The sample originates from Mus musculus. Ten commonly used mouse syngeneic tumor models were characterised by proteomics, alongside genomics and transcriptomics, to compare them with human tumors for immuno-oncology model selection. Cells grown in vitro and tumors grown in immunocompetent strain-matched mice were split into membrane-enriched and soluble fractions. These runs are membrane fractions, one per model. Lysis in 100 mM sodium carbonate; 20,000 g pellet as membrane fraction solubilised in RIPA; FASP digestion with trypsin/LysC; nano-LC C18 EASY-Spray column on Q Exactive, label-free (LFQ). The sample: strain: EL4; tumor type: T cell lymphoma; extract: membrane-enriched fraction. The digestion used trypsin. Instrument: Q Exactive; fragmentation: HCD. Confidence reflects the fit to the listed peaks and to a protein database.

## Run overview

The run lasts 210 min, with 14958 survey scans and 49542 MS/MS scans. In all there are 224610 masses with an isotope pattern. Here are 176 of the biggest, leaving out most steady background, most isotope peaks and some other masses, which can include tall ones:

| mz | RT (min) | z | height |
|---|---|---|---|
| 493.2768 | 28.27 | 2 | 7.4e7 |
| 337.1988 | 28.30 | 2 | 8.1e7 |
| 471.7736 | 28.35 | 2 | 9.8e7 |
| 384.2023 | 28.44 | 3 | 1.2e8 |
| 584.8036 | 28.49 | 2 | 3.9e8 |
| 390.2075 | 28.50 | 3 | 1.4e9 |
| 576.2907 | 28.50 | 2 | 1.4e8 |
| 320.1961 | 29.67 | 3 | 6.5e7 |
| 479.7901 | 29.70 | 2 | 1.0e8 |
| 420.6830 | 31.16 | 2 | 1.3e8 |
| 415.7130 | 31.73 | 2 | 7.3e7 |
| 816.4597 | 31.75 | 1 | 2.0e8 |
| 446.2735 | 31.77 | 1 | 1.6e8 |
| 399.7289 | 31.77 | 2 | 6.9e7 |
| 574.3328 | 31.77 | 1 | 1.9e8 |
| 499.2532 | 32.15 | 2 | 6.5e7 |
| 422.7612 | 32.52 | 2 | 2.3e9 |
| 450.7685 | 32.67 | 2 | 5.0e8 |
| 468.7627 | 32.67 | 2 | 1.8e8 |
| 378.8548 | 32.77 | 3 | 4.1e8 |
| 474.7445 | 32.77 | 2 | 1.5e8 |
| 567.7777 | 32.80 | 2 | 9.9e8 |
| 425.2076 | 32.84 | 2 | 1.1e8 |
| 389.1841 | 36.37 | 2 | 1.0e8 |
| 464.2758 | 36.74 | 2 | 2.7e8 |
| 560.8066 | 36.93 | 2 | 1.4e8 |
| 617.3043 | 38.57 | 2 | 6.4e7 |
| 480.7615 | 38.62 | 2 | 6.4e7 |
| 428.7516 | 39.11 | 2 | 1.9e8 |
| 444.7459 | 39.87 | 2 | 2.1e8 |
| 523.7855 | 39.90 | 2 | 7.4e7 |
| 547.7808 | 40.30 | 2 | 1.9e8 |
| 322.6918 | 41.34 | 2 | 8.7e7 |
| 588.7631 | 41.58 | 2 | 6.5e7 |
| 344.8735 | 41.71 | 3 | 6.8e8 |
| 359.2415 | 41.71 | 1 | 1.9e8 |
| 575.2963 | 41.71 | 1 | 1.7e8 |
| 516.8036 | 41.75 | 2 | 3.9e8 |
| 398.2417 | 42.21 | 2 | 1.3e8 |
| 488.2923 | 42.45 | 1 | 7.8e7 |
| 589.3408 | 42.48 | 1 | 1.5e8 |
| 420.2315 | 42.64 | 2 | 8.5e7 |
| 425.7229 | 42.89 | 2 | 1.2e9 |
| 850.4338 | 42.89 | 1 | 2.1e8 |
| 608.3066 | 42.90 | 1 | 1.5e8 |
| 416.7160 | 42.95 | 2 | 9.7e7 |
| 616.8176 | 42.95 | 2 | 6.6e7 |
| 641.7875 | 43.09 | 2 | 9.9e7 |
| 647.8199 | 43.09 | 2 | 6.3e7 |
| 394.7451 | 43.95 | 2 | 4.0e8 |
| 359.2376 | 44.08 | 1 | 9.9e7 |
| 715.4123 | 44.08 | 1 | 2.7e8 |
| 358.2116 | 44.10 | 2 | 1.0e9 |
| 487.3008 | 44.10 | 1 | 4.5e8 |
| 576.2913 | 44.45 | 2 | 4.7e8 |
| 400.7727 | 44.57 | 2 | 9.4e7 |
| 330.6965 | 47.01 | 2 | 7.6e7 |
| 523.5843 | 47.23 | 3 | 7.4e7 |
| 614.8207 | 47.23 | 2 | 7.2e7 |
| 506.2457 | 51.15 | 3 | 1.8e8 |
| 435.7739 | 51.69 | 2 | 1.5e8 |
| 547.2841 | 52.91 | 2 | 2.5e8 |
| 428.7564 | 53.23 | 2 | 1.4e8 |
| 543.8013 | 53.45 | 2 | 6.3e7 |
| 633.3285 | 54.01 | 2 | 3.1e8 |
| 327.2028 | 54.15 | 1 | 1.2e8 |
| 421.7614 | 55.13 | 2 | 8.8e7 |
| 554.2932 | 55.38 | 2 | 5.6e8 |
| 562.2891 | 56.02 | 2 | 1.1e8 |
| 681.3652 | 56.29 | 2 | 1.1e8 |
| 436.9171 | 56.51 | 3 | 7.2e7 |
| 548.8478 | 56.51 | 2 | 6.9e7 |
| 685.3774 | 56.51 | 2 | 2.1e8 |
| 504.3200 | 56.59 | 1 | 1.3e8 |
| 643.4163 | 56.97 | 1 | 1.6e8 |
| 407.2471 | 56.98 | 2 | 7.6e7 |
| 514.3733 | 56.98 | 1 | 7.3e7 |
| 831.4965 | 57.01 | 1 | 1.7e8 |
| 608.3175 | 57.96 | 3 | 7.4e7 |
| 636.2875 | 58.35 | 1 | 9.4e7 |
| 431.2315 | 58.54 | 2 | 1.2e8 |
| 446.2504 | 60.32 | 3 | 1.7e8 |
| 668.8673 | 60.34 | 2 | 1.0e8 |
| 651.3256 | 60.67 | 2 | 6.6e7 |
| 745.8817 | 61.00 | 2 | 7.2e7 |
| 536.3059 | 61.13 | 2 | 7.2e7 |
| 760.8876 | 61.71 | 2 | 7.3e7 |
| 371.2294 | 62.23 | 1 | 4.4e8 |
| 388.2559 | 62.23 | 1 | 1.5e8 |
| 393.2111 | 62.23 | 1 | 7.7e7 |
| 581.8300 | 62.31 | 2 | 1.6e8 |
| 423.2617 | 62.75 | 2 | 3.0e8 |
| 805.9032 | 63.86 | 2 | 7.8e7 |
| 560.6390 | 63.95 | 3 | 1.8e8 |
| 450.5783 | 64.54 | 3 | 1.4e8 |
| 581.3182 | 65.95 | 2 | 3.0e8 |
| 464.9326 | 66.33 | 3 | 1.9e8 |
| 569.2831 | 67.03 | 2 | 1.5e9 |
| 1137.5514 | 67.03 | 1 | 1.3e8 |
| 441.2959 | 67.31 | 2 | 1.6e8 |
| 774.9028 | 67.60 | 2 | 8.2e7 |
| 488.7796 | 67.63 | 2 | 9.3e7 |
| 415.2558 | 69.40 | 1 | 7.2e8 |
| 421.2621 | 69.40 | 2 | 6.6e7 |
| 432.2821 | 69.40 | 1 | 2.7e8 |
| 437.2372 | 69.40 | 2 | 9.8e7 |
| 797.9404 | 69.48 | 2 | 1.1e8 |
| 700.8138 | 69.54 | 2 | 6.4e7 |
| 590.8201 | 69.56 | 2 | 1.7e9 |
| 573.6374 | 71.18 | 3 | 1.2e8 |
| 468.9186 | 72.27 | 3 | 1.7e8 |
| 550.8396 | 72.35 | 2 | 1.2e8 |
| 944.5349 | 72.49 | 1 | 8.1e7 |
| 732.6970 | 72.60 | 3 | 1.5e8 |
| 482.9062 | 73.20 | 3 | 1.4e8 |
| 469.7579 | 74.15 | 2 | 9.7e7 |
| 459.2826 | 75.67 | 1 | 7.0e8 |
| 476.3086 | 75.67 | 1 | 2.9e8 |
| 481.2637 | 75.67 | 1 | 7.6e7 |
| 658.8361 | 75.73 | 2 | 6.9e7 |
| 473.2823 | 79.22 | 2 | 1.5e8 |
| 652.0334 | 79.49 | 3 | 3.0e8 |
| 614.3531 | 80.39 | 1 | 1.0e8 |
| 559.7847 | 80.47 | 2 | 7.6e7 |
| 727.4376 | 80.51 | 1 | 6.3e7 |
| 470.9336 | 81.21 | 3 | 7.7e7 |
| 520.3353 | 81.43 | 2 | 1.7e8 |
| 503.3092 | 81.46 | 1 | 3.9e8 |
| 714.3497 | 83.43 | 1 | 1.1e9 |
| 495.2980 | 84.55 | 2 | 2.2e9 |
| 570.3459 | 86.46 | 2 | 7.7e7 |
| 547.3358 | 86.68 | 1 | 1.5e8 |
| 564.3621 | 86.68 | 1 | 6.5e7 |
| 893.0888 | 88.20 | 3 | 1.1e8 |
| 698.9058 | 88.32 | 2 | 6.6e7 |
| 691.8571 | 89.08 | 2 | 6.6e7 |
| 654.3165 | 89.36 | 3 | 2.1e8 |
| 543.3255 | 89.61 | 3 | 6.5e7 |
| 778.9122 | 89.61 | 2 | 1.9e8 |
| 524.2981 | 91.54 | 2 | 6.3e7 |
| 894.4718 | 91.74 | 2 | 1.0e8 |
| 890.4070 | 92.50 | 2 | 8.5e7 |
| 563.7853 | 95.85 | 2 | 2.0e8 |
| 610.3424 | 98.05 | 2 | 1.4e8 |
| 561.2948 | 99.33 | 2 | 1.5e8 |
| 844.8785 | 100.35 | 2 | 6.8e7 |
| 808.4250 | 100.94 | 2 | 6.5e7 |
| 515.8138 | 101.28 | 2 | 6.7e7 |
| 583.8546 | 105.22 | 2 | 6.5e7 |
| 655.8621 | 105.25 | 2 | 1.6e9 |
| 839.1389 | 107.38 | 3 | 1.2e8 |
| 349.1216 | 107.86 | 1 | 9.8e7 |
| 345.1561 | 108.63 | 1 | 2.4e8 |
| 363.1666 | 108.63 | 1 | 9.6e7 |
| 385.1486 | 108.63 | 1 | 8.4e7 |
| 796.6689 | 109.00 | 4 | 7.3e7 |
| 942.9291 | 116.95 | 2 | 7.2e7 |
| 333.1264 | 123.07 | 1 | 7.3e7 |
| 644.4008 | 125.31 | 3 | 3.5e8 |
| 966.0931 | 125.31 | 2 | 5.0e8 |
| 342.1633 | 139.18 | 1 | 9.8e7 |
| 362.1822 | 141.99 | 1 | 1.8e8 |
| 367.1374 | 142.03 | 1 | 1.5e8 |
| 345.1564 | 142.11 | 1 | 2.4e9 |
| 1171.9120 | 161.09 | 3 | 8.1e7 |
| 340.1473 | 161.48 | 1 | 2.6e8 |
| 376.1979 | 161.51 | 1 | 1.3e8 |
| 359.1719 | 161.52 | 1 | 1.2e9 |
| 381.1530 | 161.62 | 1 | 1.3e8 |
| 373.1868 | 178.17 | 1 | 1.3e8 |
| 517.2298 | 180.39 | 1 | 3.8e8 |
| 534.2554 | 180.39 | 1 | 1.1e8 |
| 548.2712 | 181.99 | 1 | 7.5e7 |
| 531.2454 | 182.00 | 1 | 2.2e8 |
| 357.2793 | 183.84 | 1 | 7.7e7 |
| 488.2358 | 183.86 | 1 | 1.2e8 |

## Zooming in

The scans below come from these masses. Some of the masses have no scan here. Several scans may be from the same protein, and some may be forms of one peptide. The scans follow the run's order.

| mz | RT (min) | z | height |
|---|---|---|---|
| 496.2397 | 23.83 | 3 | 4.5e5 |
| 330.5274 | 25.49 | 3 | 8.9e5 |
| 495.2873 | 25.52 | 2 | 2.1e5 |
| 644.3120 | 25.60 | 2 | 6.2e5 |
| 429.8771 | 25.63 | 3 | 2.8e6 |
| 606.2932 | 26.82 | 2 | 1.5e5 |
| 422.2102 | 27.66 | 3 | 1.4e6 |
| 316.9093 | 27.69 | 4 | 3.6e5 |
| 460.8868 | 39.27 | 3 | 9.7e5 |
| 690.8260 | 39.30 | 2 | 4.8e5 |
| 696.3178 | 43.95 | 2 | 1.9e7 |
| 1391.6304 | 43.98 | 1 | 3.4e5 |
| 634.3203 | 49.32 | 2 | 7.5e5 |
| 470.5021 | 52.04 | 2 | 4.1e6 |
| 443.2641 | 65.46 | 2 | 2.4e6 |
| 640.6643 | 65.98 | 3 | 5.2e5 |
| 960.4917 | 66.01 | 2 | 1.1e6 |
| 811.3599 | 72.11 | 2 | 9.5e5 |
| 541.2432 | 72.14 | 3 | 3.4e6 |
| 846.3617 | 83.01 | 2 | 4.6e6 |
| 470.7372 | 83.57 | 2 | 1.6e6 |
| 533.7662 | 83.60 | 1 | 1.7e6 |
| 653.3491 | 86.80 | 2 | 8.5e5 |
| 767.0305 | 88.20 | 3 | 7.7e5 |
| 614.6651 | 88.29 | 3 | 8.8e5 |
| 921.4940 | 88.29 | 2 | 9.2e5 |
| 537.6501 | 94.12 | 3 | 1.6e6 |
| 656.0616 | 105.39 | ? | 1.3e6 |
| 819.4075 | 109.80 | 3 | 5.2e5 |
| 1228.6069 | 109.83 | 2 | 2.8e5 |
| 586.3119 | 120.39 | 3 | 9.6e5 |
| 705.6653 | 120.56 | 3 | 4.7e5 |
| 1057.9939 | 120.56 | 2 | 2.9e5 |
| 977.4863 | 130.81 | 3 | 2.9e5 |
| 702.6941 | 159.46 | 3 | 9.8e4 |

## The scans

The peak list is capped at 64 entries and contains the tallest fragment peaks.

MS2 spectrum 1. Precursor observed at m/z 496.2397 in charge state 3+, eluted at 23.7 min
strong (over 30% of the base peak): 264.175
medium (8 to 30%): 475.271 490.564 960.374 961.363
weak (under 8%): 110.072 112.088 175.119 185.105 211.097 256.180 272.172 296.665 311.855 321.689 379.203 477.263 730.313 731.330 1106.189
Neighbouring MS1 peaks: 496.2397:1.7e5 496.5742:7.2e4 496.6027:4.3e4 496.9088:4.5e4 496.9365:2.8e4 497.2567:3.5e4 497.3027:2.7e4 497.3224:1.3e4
Proposed sequence: RNNTEDDDVRPR
Match confidence: fairly confident
From: Probable ATP-dependent RNA helicase DDX10 (Ddx10, Q80Y44)
Interpreted peaks:
mz,ion
112.088,imm R-NH3
175.119,y1
256.180,int. VR
264.175,y4++
272.172,y2
321.689,y5++
379.203,y6++
490.564,precursor-NH3+++
730.313,b6
960.374,b8

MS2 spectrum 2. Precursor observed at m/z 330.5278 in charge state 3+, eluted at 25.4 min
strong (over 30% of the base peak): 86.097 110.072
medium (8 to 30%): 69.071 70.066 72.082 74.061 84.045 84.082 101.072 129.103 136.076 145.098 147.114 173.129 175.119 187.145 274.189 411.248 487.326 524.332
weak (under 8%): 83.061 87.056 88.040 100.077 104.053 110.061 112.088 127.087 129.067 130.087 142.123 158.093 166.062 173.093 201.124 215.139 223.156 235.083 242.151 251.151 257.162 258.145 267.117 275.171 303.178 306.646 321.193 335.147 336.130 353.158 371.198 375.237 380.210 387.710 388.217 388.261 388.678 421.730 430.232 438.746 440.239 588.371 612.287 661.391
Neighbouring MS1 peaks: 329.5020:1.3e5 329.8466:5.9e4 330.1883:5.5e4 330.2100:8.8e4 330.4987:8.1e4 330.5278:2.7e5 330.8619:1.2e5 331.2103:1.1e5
Proposed sequence: ITNHIHVR
Match confidence: confident
From: DNA replication licensing factor MCM2 (Mcm2, P97310)
Interpreted peaks:
mz,ion
72.082,imm V
74.061,imm T
86.097,imm L/I
87.056,imm N
110.072,imm H
112.088,imm R-NH3
158.093,y1-NH3
175.119,y1
187.145,a2
215.139,b2
223.156,int. HI-CO
251.151,int. HI
257.162,y2-NH3
274.189,y2
335.147,int. TNH-H2O
353.158,int. TNH
388.217,y6++
411.248,y3
430.232,y7-NH3++
438.746,y7++
524.332,y4
661.391,y5

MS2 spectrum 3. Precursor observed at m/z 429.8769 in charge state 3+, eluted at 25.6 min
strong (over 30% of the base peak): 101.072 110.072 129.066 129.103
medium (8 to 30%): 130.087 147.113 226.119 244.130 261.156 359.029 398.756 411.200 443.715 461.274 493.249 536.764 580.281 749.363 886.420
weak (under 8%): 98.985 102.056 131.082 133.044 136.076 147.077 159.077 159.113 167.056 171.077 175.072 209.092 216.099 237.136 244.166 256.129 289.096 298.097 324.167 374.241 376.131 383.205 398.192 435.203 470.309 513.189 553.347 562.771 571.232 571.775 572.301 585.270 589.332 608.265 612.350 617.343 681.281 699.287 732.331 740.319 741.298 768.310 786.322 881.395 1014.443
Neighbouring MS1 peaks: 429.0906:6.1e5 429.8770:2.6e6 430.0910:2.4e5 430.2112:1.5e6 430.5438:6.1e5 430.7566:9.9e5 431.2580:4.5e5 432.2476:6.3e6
Proposed sequence: GASSVHC[Carbamidomethyl]QSLNK
Match confidence: confident
From: Complement component receptor 1-like protein (Cr1l, Q64735)
Interpreted peaks:
mz,ion
101.072,a2
110.072,imm H
129.066,b2
129.103,y1-H2O
130.087,y1-NH3
131.082,y2++
133.044,imm C(cam)
147.077,int. SS-CO
147.113,y1
159.077,int. AS
175.072,int. SS
216.099,b3
237.136,int. VH
244.130,y2-NH3
261.156,y2
289.096,int. C[Carbamidomethyl]Q
298.097,int. HC[Carbamidomethyl]
324.167,int. SVH
374.241,y3
376.131,int. C[Carbamidomethyl]QS
411.200,int. SSVH
435.203,y7-NH3++
443.715,y7++
461.274,y4
493.249,y8++
513.189,int. HC[Carbamidomethyl]QS
536.764,y9++
572.301,y5-NH3
580.281,y10++
589.332,y5
681.281,b7-H2O
699.287,b7
732.331,y6-NH3
749.363,y6
886.420,y7

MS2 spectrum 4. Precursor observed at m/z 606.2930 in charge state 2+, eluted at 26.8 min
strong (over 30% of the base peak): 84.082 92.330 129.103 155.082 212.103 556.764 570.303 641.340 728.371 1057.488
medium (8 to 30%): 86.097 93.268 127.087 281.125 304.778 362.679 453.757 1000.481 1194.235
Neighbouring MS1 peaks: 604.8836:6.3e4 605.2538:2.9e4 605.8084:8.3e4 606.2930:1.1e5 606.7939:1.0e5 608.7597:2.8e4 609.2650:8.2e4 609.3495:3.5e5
Proposed sequence: GPGSGQSAGSGPPR
Match confidence: fairly confident
From: Menin (Men1, O88559)
Interpreted peaks:
mz,ion
127.087,a2
155.082,b2
212.103,b3
281.125,b4-H2O
570.303,y6
641.340,y7
728.371,y8
1000.481,y11

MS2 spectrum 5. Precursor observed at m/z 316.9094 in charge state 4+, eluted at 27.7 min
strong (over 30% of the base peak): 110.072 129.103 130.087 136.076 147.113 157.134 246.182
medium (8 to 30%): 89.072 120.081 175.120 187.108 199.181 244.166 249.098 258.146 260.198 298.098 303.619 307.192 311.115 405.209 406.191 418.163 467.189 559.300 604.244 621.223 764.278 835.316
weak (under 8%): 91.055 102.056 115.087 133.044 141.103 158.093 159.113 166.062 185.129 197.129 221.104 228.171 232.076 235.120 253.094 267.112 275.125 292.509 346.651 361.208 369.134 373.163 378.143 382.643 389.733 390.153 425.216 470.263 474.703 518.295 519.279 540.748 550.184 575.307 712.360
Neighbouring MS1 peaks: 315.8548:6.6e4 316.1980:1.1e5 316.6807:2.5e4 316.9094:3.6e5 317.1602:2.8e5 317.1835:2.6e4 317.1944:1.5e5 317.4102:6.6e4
Proposed sequence: ALAC[Carbamidomethyl]HHDVDVK
Match confidence: confident
From: Armadillo repeat-containing protein 10 (Armc10, Q9D0L7)
Interpreted peaks:
mz,ion
110.072,imm H
129.103,y1-H2O
130.087,y1-NH3
133.044,imm C(cam)
147.113,y1
157.134,a2
185.129,b2
228.171,a3
246.182,y2
361.208,y3
369.134,int. AC[Carbamidomethyl]H
390.153,int. HHD
425.216,y7++
467.189,int. HDVD
540.748,y9++
550.184,int. C[Carbamidomethyl]HHD
575.307,y5
712.360,y6

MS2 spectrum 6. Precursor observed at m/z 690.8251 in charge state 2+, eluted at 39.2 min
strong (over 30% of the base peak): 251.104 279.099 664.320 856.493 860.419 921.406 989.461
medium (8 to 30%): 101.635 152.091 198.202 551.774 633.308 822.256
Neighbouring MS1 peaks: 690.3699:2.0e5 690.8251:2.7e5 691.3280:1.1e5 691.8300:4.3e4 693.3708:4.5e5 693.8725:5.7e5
Proposed sequence: DYLEDQQEGRK
Match confidence: fairly confident
From: Squalene synthase (Fdft1, P53798)
Interpreted peaks:
mz,ion
251.104,a2
279.099,b2
551.774,y9++
633.308,y10++
860.419,y7
989.461,y8

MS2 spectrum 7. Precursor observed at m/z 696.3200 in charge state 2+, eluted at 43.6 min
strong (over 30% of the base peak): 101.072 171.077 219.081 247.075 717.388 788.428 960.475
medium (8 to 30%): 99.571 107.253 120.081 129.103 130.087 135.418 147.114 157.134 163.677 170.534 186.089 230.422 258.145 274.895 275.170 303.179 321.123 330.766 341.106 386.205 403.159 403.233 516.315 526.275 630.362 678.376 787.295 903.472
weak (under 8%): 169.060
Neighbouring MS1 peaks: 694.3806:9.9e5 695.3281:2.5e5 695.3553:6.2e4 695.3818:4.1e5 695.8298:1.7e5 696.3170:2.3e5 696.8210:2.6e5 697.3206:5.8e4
Proposed sequence: DMGQGDASNLQQK
Match confidence: confident
From: Large neutral amino acids transporter small subunit 1 (Slc7a5, Q9Z127)
Interpreted peaks:
mz,ion
101.072,imm Q
129.103,y1-H2O
130.087,y1-NH3
147.114,y1
186.089,int. GQ
219.081,a2
247.075,b2
258.145,y2-NH3
275.170,y2
386.205,y3-NH3
403.233,y3
516.315,y4
630.362,y5
717.388,y6
788.428,y7
960.475,y9

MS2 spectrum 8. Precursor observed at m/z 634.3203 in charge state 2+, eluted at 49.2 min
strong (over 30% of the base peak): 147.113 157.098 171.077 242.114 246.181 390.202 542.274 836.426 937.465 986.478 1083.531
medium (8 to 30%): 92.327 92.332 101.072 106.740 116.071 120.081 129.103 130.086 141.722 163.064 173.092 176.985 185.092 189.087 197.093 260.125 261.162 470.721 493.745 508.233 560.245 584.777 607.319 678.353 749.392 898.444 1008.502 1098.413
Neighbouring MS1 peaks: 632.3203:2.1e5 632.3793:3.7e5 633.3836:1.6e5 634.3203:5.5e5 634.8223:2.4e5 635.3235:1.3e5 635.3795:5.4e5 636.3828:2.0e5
Proposed sequence: STAATSAAQNAFK
Match confidence: confident
From: Secretory carrier-associated membrane protein 1 (Scamp1, Q8K021)
Interpreted peaks:
mz,ion
101.072,imm Q
120.081,imm F
129.103,y1-H2O
130.086,y1-NH3
147.113,y1
171.077,b2-H2O
173.092,int. TA
189.087,b2
242.114,b3-H2O
260.125,b3
607.319,y5
678.353,y6
749.392,y7
836.426,y8
937.465,y9
1008.502,y10

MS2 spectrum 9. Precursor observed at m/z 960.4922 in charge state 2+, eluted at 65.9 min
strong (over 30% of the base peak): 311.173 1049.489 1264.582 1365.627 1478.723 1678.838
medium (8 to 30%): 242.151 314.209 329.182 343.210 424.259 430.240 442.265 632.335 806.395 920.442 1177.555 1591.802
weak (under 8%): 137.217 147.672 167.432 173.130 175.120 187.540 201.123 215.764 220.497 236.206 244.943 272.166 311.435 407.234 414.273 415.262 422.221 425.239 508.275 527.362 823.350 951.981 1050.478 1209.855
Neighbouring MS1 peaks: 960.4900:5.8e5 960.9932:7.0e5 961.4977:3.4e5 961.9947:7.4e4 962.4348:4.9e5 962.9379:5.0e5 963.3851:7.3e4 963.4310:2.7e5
Proposed sequence: LQSLLTSQENSSTTSPAR
Match confidence: confident
From: Complement component receptor 1-like protein (Cr1l, Q64735)
Interpreted peaks:
mz,ion
173.130,int. SL-CO
175.120,y1
201.123,int. SL
242.151,b2
311.173,b3-H2O
314.209,int. SLL
329.182,b3
343.210,y3
414.273,a4
424.259,b4-H2O
425.239,b4-NH3
430.240,y4
442.265,b4
632.335,y6
806.395,y8
920.442,y9
951.981,precursor-NH3++
1049.489,y10
1177.555,y11
1264.582,y12
1365.627,y13
1478.723,y14
1591.802,y15
1678.838,y16

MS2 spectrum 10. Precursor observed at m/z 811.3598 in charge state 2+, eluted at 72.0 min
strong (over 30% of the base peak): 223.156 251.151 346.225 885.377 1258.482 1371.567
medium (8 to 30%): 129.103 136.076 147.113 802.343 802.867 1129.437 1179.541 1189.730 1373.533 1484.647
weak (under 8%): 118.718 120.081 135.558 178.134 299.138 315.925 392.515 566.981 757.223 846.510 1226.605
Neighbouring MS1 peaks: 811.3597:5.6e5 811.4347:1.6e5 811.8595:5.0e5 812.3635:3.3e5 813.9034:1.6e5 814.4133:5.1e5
Proposed sequence: HLLEEDGGSYWC[Carbamidomethyl]R
Match confidence: fairly confident
From: Embigin (Emb, P21995)
Interpreted peaks:
mz,ion
136.076,imm Y
223.156,a2
251.151,b2
346.225,b3-H2O
802.343,precursor-H2O++
885.377,y7
1129.437,y9
1258.482,y10
1371.567,y11
1484.647,y12

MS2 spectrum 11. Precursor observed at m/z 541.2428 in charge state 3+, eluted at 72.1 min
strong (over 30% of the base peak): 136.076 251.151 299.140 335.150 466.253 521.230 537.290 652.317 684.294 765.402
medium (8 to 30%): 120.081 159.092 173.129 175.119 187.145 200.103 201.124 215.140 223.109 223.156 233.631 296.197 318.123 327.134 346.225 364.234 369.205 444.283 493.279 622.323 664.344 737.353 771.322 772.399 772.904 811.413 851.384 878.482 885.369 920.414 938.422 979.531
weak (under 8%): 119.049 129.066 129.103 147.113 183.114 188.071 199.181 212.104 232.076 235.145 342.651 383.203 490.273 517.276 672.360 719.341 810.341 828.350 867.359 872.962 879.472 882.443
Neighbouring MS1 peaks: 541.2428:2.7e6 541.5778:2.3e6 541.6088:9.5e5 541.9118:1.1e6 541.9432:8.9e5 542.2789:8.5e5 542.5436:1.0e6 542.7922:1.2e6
Proposed sequence: HLLEEDGGSYWC[Carbamidomethyl]R
Match confidence: confident
From: Embigin (Emb, P21995)
Interpreted peaks:
mz,ion
136.076,imm Y
159.092,imm W
175.119,y1
223.156,a2
251.151,b2
318.123,y2-NH3
335.150,y2
342.651,y4++
346.225,b3-H2O
364.234,b3
493.279,b4
521.230,y3
622.323,b5
684.294,y4
719.341,b6-H2O
737.353,b6
771.322,y5
810.341,y6-H2O
828.350,y6
851.384,b8
867.359,y7-H2O
885.369,y7
920.414,b9-H2O
938.422,b9

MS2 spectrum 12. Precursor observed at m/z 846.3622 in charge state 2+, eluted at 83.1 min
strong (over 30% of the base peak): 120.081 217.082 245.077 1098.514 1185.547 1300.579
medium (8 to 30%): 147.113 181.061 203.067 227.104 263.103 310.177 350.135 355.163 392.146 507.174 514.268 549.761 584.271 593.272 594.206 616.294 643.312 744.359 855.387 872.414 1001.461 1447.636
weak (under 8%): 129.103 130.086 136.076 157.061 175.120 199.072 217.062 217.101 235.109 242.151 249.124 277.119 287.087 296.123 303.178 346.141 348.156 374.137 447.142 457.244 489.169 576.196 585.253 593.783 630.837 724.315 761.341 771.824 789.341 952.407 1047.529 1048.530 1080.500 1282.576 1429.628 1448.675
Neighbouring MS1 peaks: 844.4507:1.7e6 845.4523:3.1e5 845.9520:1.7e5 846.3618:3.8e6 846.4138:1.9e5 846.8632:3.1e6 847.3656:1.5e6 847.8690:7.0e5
Proposed sequence: DEFDSPEQTEGFYK
Match confidence: confident
From: Ribosomal L1 domain-containing protein 1 (Rsl1d1, Q8BVY0)
Interpreted peaks:
mz,ion
120.081,imm F
129.103,y1-H2O
130.086,y1-NH3
136.076,imm Y
147.113,y1
203.067,int. DS
217.082,a2
227.104,int. PE
235.109,int. FD-CO
245.077,b2
249.124,int. EF-CO
263.103,int. FD
277.119,int. EF
310.177,y2
350.135,int. FDS
355.163,int. PEQ
374.137,b3-H2O
392.146,b3
457.244,y3
507.174,b4
514.268,y4
549.761,y9++
576.196,b5-H2O
584.271,y10-H2O++
585.253,int. PEQTE
593.272,y10++
594.206,b5
643.312,y5
744.359,y6
855.387,y7-NH3
872.414,y7
1001.461,y8
1080.500,y9-H2O
1098.514,y9
1185.547,y10
1300.579,y11
1429.628,y12-H2O
1447.636,y12

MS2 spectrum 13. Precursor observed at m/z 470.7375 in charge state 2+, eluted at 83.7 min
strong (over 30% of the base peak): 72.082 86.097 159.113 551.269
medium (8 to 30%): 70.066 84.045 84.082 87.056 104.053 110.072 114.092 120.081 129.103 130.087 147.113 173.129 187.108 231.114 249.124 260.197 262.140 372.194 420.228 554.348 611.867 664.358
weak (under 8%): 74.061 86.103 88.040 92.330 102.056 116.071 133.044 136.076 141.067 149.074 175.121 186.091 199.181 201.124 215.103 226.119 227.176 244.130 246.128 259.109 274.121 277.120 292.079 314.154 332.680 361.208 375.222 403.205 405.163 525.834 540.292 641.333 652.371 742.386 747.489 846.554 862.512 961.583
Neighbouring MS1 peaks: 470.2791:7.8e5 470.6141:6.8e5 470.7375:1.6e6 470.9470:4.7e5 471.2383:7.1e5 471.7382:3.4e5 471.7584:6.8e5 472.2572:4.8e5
Proposed sequence: EFLMC[Carbamidomethyl]LK
Match confidence: confident
From: Interferon gamma receptor 1 (Ifngr1, P15261)
Interpreted peaks:
mz,ion
84.045,imm E-H2O
84.082,imm K-NH3
86.097,imm L/I
102.056,a1
104.053,imm M
120.081,imm F
129.103,y1-H2O
130.087,y1-NH3
133.044,imm C(cam)
147.113,y1
246.128,int. C[Carbamidomethyl]L-CO
249.124,a2
259.109,b2-H2O
260.197,y2
274.121,int. C[Carbamidomethyl]L
277.120,b2
292.079,int. MC[Carbamidomethyl]
332.680,y5++
372.194,b3-H2O
403.205,y3-NH3
405.163,int. LMC[Carbamidomethyl]
420.228,y3
551.269,y4
664.358,y5

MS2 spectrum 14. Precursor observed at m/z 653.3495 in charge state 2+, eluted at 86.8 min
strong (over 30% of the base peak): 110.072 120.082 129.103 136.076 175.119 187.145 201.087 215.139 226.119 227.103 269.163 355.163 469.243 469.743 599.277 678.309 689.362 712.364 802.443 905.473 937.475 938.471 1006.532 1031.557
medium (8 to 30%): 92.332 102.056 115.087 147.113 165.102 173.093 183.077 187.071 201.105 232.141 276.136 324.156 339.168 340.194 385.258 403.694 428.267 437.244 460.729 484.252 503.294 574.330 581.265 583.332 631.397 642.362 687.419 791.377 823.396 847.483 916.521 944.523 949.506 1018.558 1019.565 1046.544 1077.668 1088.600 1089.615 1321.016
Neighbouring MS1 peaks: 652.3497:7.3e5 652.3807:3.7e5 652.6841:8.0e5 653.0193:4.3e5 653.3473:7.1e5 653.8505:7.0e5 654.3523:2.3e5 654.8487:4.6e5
Proposed sequence: EAVGFLGESLQR
Match confidence: confident
From: FRY like transcription coactivator (Fryl, F8VQ05)
Interpreted peaks:
mz,ion
102.056,a1
120.082,imm F
173.093,a2
175.119,y1
183.077,b2-H2O
201.087,b2
339.168,b4-H2O
503.294,y4
689.362,y6
802.443,y7
949.506,y8
1006.532,y9
Another precursor seems to contribute: KVPEQPPELPQLDSQHL/3 at m/z 652.35, with y2 269.163, y4 484.252, y5 599.277, y6 712.364, b8 905.473, y8 937.475, b9 1018.558

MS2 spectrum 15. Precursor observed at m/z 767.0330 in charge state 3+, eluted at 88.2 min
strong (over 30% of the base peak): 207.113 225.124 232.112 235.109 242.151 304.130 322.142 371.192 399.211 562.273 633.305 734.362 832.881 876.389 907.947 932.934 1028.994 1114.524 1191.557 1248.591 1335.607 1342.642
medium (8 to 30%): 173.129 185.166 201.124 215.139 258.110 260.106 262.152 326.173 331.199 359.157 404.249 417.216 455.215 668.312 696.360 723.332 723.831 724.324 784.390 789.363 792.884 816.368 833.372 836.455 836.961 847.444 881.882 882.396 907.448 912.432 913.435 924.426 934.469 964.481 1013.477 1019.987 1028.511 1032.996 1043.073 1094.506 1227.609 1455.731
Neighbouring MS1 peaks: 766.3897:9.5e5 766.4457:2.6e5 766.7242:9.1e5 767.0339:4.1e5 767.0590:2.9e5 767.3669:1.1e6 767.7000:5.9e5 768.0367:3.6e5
Proposed sequence: SFSLLSSNQSGPC[Carbamidomethyl]SLTAYHSR
Match confidence: confident
From: Interferon gamma receptor 1 (Ifngr1, P15261)
Interpreted peaks:
mz,ion
173.129,int. SL-CO
201.124,int. SL
207.113,a2
215.139,int. LT
235.109,b2
262.152,y2
304.130,b3-H2O
322.142,b3
399.211,y3
417.216,b4-H2O
562.273,y4
633.305,y5
668.312,y12++
723.332,y13-H2O++
723.831,y13-NH3++
734.362,y6
789.363,y14++
832.881,y15++
847.444,y7
876.389,y16++
924.426,y17-NH3++
932.934,y17++
934.469,y8
964.481,b9
1032.996,y19++
1094.506,y9
1191.557,y10
1248.591,y11
1335.607,y12

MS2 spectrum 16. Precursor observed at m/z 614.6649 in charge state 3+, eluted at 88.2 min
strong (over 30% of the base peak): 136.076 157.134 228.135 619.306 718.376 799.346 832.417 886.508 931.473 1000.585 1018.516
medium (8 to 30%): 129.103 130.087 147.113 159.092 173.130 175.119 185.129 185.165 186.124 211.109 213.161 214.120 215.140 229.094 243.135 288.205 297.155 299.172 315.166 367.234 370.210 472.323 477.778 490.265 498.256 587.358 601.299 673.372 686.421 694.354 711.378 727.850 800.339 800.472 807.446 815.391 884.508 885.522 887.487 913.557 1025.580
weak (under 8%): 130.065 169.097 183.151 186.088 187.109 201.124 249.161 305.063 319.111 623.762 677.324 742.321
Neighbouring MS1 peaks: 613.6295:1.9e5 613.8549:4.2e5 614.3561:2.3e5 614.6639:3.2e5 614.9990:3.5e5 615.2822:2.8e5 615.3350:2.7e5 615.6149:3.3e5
Proposed sequence: ALNALNNLSVNVENQTK
Match confidence: confident
From: Armadillo repeat-containing protein 10 (Armc10, Q9D0L7)
Interpreted peaks:
mz,ion
129.103,y1-H2O
130.087,y1-NH3
147.113,y1
157.134,a2
185.129,b2
297.155,int. NLS-H2O
299.172,b3
315.166,int. NLS
370.210,b4
490.265,y4
601.299,y5-H2O
619.306,y5
694.354,b7-NH3
711.378,b7
718.376,y6
815.391,y7-NH3
832.417,y7
1018.516,y9

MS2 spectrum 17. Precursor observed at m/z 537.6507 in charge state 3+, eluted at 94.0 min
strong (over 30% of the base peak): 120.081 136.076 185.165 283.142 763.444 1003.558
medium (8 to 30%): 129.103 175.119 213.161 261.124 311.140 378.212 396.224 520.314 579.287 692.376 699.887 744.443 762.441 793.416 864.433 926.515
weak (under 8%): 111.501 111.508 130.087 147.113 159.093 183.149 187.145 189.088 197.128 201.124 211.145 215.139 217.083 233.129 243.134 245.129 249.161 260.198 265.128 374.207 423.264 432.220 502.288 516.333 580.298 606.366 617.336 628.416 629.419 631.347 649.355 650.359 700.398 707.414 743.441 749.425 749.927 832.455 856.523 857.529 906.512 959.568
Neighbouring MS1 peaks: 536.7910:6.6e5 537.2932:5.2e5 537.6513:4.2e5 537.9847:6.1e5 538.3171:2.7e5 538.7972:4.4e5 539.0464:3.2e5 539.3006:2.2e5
Proposed sequence: LVIN[Ammonia-loss]GKPITIFQER
Match confidence: leaning
From: Glyceraldehyde-3-phosphate dehydrogenase (Gapdh, P16858), if the peptide is right
Interpreted peaks:
mz,ion
120.081,imm F
175.119,y1
183.149,int. PI-CO
185.165,a2
187.145,int. IT-CO
197.128,int. IT-H2O
211.145,int. PI
213.161,b2
215.139,int. IT
283.142,int. N[Ammonia-loss]GK
396.224,int. IN[Ammonia-loss]GK
423.264,b4
432.220,y3
502.288,y8++
579.287,y4
692.376,y5
699.887,y12++
749.425,y13++
793.416,y6
906.512,y7
1003.558,y8

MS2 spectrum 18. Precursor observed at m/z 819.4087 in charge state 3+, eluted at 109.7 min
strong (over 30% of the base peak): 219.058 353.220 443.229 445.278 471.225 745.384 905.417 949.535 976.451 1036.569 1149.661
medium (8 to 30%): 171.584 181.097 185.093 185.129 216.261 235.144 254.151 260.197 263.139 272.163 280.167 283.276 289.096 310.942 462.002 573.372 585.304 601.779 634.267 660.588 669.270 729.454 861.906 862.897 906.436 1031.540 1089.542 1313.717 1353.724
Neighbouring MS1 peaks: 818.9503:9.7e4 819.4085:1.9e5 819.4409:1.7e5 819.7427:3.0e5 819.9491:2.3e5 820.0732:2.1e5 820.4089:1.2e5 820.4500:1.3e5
Proposed sequence: ALSVVYTPTFC[Carbamidomethyl]QLAC[Carbamidomethyl]GQDGQLK
Match confidence: fairly confident
From: Ribonucleoprotein PTB-binding 1 (Raver1, Q9CW46)
Interpreted peaks:
mz,ion
185.129,b2
254.151,b3-H2O
260.197,y2
272.163,b3
289.096,int. AC[Carbamidomethyl]G
353.220,b4-H2O
445.278,y4
634.267,int. PTFC[Carbamidomethyl]Q
745.384,y7
861.906,y15++
905.417,y8
976.451,y9
1089.542,y10

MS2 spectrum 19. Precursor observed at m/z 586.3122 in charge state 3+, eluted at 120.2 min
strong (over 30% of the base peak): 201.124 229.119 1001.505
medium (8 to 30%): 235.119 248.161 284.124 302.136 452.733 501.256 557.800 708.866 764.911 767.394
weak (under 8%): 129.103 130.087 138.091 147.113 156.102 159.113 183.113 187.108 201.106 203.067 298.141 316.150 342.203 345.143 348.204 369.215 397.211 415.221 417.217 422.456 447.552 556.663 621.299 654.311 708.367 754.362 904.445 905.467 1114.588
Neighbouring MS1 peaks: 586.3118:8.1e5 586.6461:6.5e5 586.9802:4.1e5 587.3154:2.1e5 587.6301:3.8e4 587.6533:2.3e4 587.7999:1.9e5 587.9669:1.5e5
Proposed sequence: DLLDSVLPHLYNETK
Match confidence: confident
From: Cullin-associated NEDD8-dissociated protein 1 (Cand1, Q6ZQ38)
Interpreted peaks:
mz,ion
129.103,y1-H2O
130.087,y1-NH3
147.113,y1
159.113,int. SV-CO
187.108,int. SV
201.124,a2
203.067,int. DS
229.119,b2
235.119,int. PH
248.161,y2
284.124,int. DSV-H2O
298.141,int. LDS-H2O
302.136,int. DSV
316.150,int. LDS
342.203,b3
345.143,int. NET
348.204,int. LPH
415.221,int. LDSV
452.733,y7++
501.256,y8++
557.800,y9++
654.311,y5
708.367,y12++
764.911,y13++
767.394,y6
904.445,y7
1001.505,y8
1114.588,y9

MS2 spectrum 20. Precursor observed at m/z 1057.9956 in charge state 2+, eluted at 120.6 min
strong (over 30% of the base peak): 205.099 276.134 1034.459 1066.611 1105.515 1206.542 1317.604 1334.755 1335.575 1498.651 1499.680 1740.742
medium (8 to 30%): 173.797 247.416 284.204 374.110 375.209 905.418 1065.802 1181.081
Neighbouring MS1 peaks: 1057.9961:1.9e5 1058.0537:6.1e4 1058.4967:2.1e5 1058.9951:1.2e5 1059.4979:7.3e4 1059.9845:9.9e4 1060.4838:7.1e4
Proposed sequence: GFAVLEYETAEMAEAAQER
Match confidence: confident
From: Ribonucleoprotein PTB-binding 1 (Raver1, Q9CW46)
Interpreted peaks:
mz,ion
205.099,b2
276.134,b3
375.209,b4
905.418,y8
1034.459,y9
1105.515,y10
1206.542,y11
1335.575,y12
1498.651,y13
1740.742,y15

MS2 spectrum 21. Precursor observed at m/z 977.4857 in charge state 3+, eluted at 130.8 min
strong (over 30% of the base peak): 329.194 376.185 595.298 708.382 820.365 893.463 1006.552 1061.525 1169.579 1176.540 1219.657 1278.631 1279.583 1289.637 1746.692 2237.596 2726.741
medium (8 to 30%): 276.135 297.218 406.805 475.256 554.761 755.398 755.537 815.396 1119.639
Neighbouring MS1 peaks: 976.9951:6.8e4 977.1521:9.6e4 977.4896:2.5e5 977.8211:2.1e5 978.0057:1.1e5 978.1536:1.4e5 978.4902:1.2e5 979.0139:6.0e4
Proposed sequence: HVQMVLGQLIDENYLDQLSEEVNDK picked at isotope +1
Match confidence: fairly confident
From: E3 UFM1-protein ligase 1 (Ufl1, Q8CCJ3)
Interpreted peaks:
mz,ion
376.185,y3
475.256,y4
595.298,b5
708.382,b6
820.365,y7
893.463,b8
1006.552,b9
1061.525,y9
1119.639,b10
1176.540,y10
1289.637,y11

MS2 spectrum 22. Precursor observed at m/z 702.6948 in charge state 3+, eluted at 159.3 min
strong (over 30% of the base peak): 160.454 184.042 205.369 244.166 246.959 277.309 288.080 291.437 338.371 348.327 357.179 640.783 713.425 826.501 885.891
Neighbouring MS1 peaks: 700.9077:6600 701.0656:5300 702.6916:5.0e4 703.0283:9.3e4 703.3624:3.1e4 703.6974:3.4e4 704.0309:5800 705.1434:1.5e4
Proposed sequence: ILDMGFADTMNAIIENLPK
Match confidence: tentative
From: Probable ATP-dependent RNA helicase DDX10 (Ddx10, Q80Y44), if the peptide is right
Interpreted peaks:
mz,ion
244.166,y2
357.179,int. IEN
713.425,y6
826.501,y7

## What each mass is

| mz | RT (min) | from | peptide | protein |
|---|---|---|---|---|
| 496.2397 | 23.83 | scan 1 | RNNTEDDDVRPR | Ddx10 |
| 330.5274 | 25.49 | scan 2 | ITNHIHVR | Mcm2 |
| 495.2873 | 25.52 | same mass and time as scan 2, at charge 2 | ITNHIHVR | Mcm2 |
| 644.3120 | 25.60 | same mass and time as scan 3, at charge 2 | GASSVHC[Carbamidomethyl]QSLNK | Cr1l |
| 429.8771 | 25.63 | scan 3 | GASSVHC[Carbamidomethyl]QSLNK | Cr1l |
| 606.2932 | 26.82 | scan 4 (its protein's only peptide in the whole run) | GPGSGQSAGSGPPR | Men1 (rests on one peptide) |
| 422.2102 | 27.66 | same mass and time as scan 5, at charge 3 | ALAC[Carbamidomethyl]HHDVDVK | Armc10 |
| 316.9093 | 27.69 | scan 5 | ALAC[Carbamidomethyl]HHDVDVK | Armc10 |
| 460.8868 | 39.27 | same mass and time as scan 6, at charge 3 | DYLEDQQEGRK | Fdft1 |
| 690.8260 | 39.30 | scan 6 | DYLEDQQEGRK | Fdft1 |
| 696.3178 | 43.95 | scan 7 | DMGQGDASNLQQK | Slc7a5 |
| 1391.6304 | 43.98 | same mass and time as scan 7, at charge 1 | DMGQGDASNLQQK | Slc7a5 |
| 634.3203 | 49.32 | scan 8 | STAATSAAQNAFK | Scamp1 |
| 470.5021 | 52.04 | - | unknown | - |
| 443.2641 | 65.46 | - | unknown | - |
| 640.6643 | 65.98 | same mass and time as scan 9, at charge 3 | LQSLLTSQENSSTTSPAR | Cr1l |
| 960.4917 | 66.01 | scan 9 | LQSLLTSQENSSTTSPAR | Cr1l |
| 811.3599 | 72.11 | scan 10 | HLLEEDGGSYWC[Carbamidomethyl]R | Emb |
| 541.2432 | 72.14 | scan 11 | HLLEEDGGSYWC[Carbamidomethyl]R | Emb |
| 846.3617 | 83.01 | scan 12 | DEFDSPEQTEGFYK | Rsl1d1 |
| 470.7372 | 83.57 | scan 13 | EFLMC[Carbamidomethyl]LK | Ifngr1 |
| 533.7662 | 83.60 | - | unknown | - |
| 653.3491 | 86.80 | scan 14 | EAVGFLGESLQR | Fryl |
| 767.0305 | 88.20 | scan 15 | SFSLLSSNQSGPC[Carbamidomethyl]SLTAYHSR | Ifngr1 |
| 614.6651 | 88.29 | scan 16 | ALNALNNLSVNVENQTK | Armc10 |
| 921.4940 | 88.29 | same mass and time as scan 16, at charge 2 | ALNALNNLSVNVENQTK | Armc10 |
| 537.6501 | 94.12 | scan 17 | LVIN[Ammonia-loss]GKPITIFQER (uncertain) | Gapdh, if the peptide is right |
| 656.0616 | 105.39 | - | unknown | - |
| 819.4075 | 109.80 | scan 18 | ALSVVYTPTFC[Carbamidomethyl]QLAC[Carbamidomethyl]GQDGQLK | Raver1 |
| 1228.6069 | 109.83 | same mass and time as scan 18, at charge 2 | ALSVVYTPTFC[Carbamidomethyl]QLAC[Carbamidomethyl]GQDGQLK | Raver1 |
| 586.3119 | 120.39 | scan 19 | DLLDSVLPHLYNETK | Cand1 |
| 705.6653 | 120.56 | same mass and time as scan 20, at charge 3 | GFAVLEYETAEMAEAAQER | Raver1 |
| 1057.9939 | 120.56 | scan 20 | GFAVLEYETAEMAEAAQER | Raver1 |
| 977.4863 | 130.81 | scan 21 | HVQMVLGQLIDENYLDQLSEEVNDK picked at isotope +1 | Ufl1 |
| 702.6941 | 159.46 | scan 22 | ILDMGFADTMNAIIENLPK (uncertain) | Ddx10, if the peptide is right |

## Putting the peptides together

- Scans 3 and 9: 2 peptides of Complement component receptor 1-like protein (Cr1l, Q64735). These scans cover residues 317-328 and 458-475 of its 483 residues.
- Scans 5 and 16: 2 peptides of Armadillo repeat-containing protein 10 (Armc10, Q9D0L7). These scans cover residues 121-137 and 286-296 of its 306 residues.
- Scans 13 and 15: 2 peptides of Interferon gamma receptor 1 (Ifngr1, P15261). These scans cover residues 124-130 and 379-399 of its 477 residues.
- Scans 18 and 20: 2 peptides of Ribonucleoprotein PTB-binding 1 (Raver1, Q9CW46). These scans cover residues 241-281 of its 748 residues.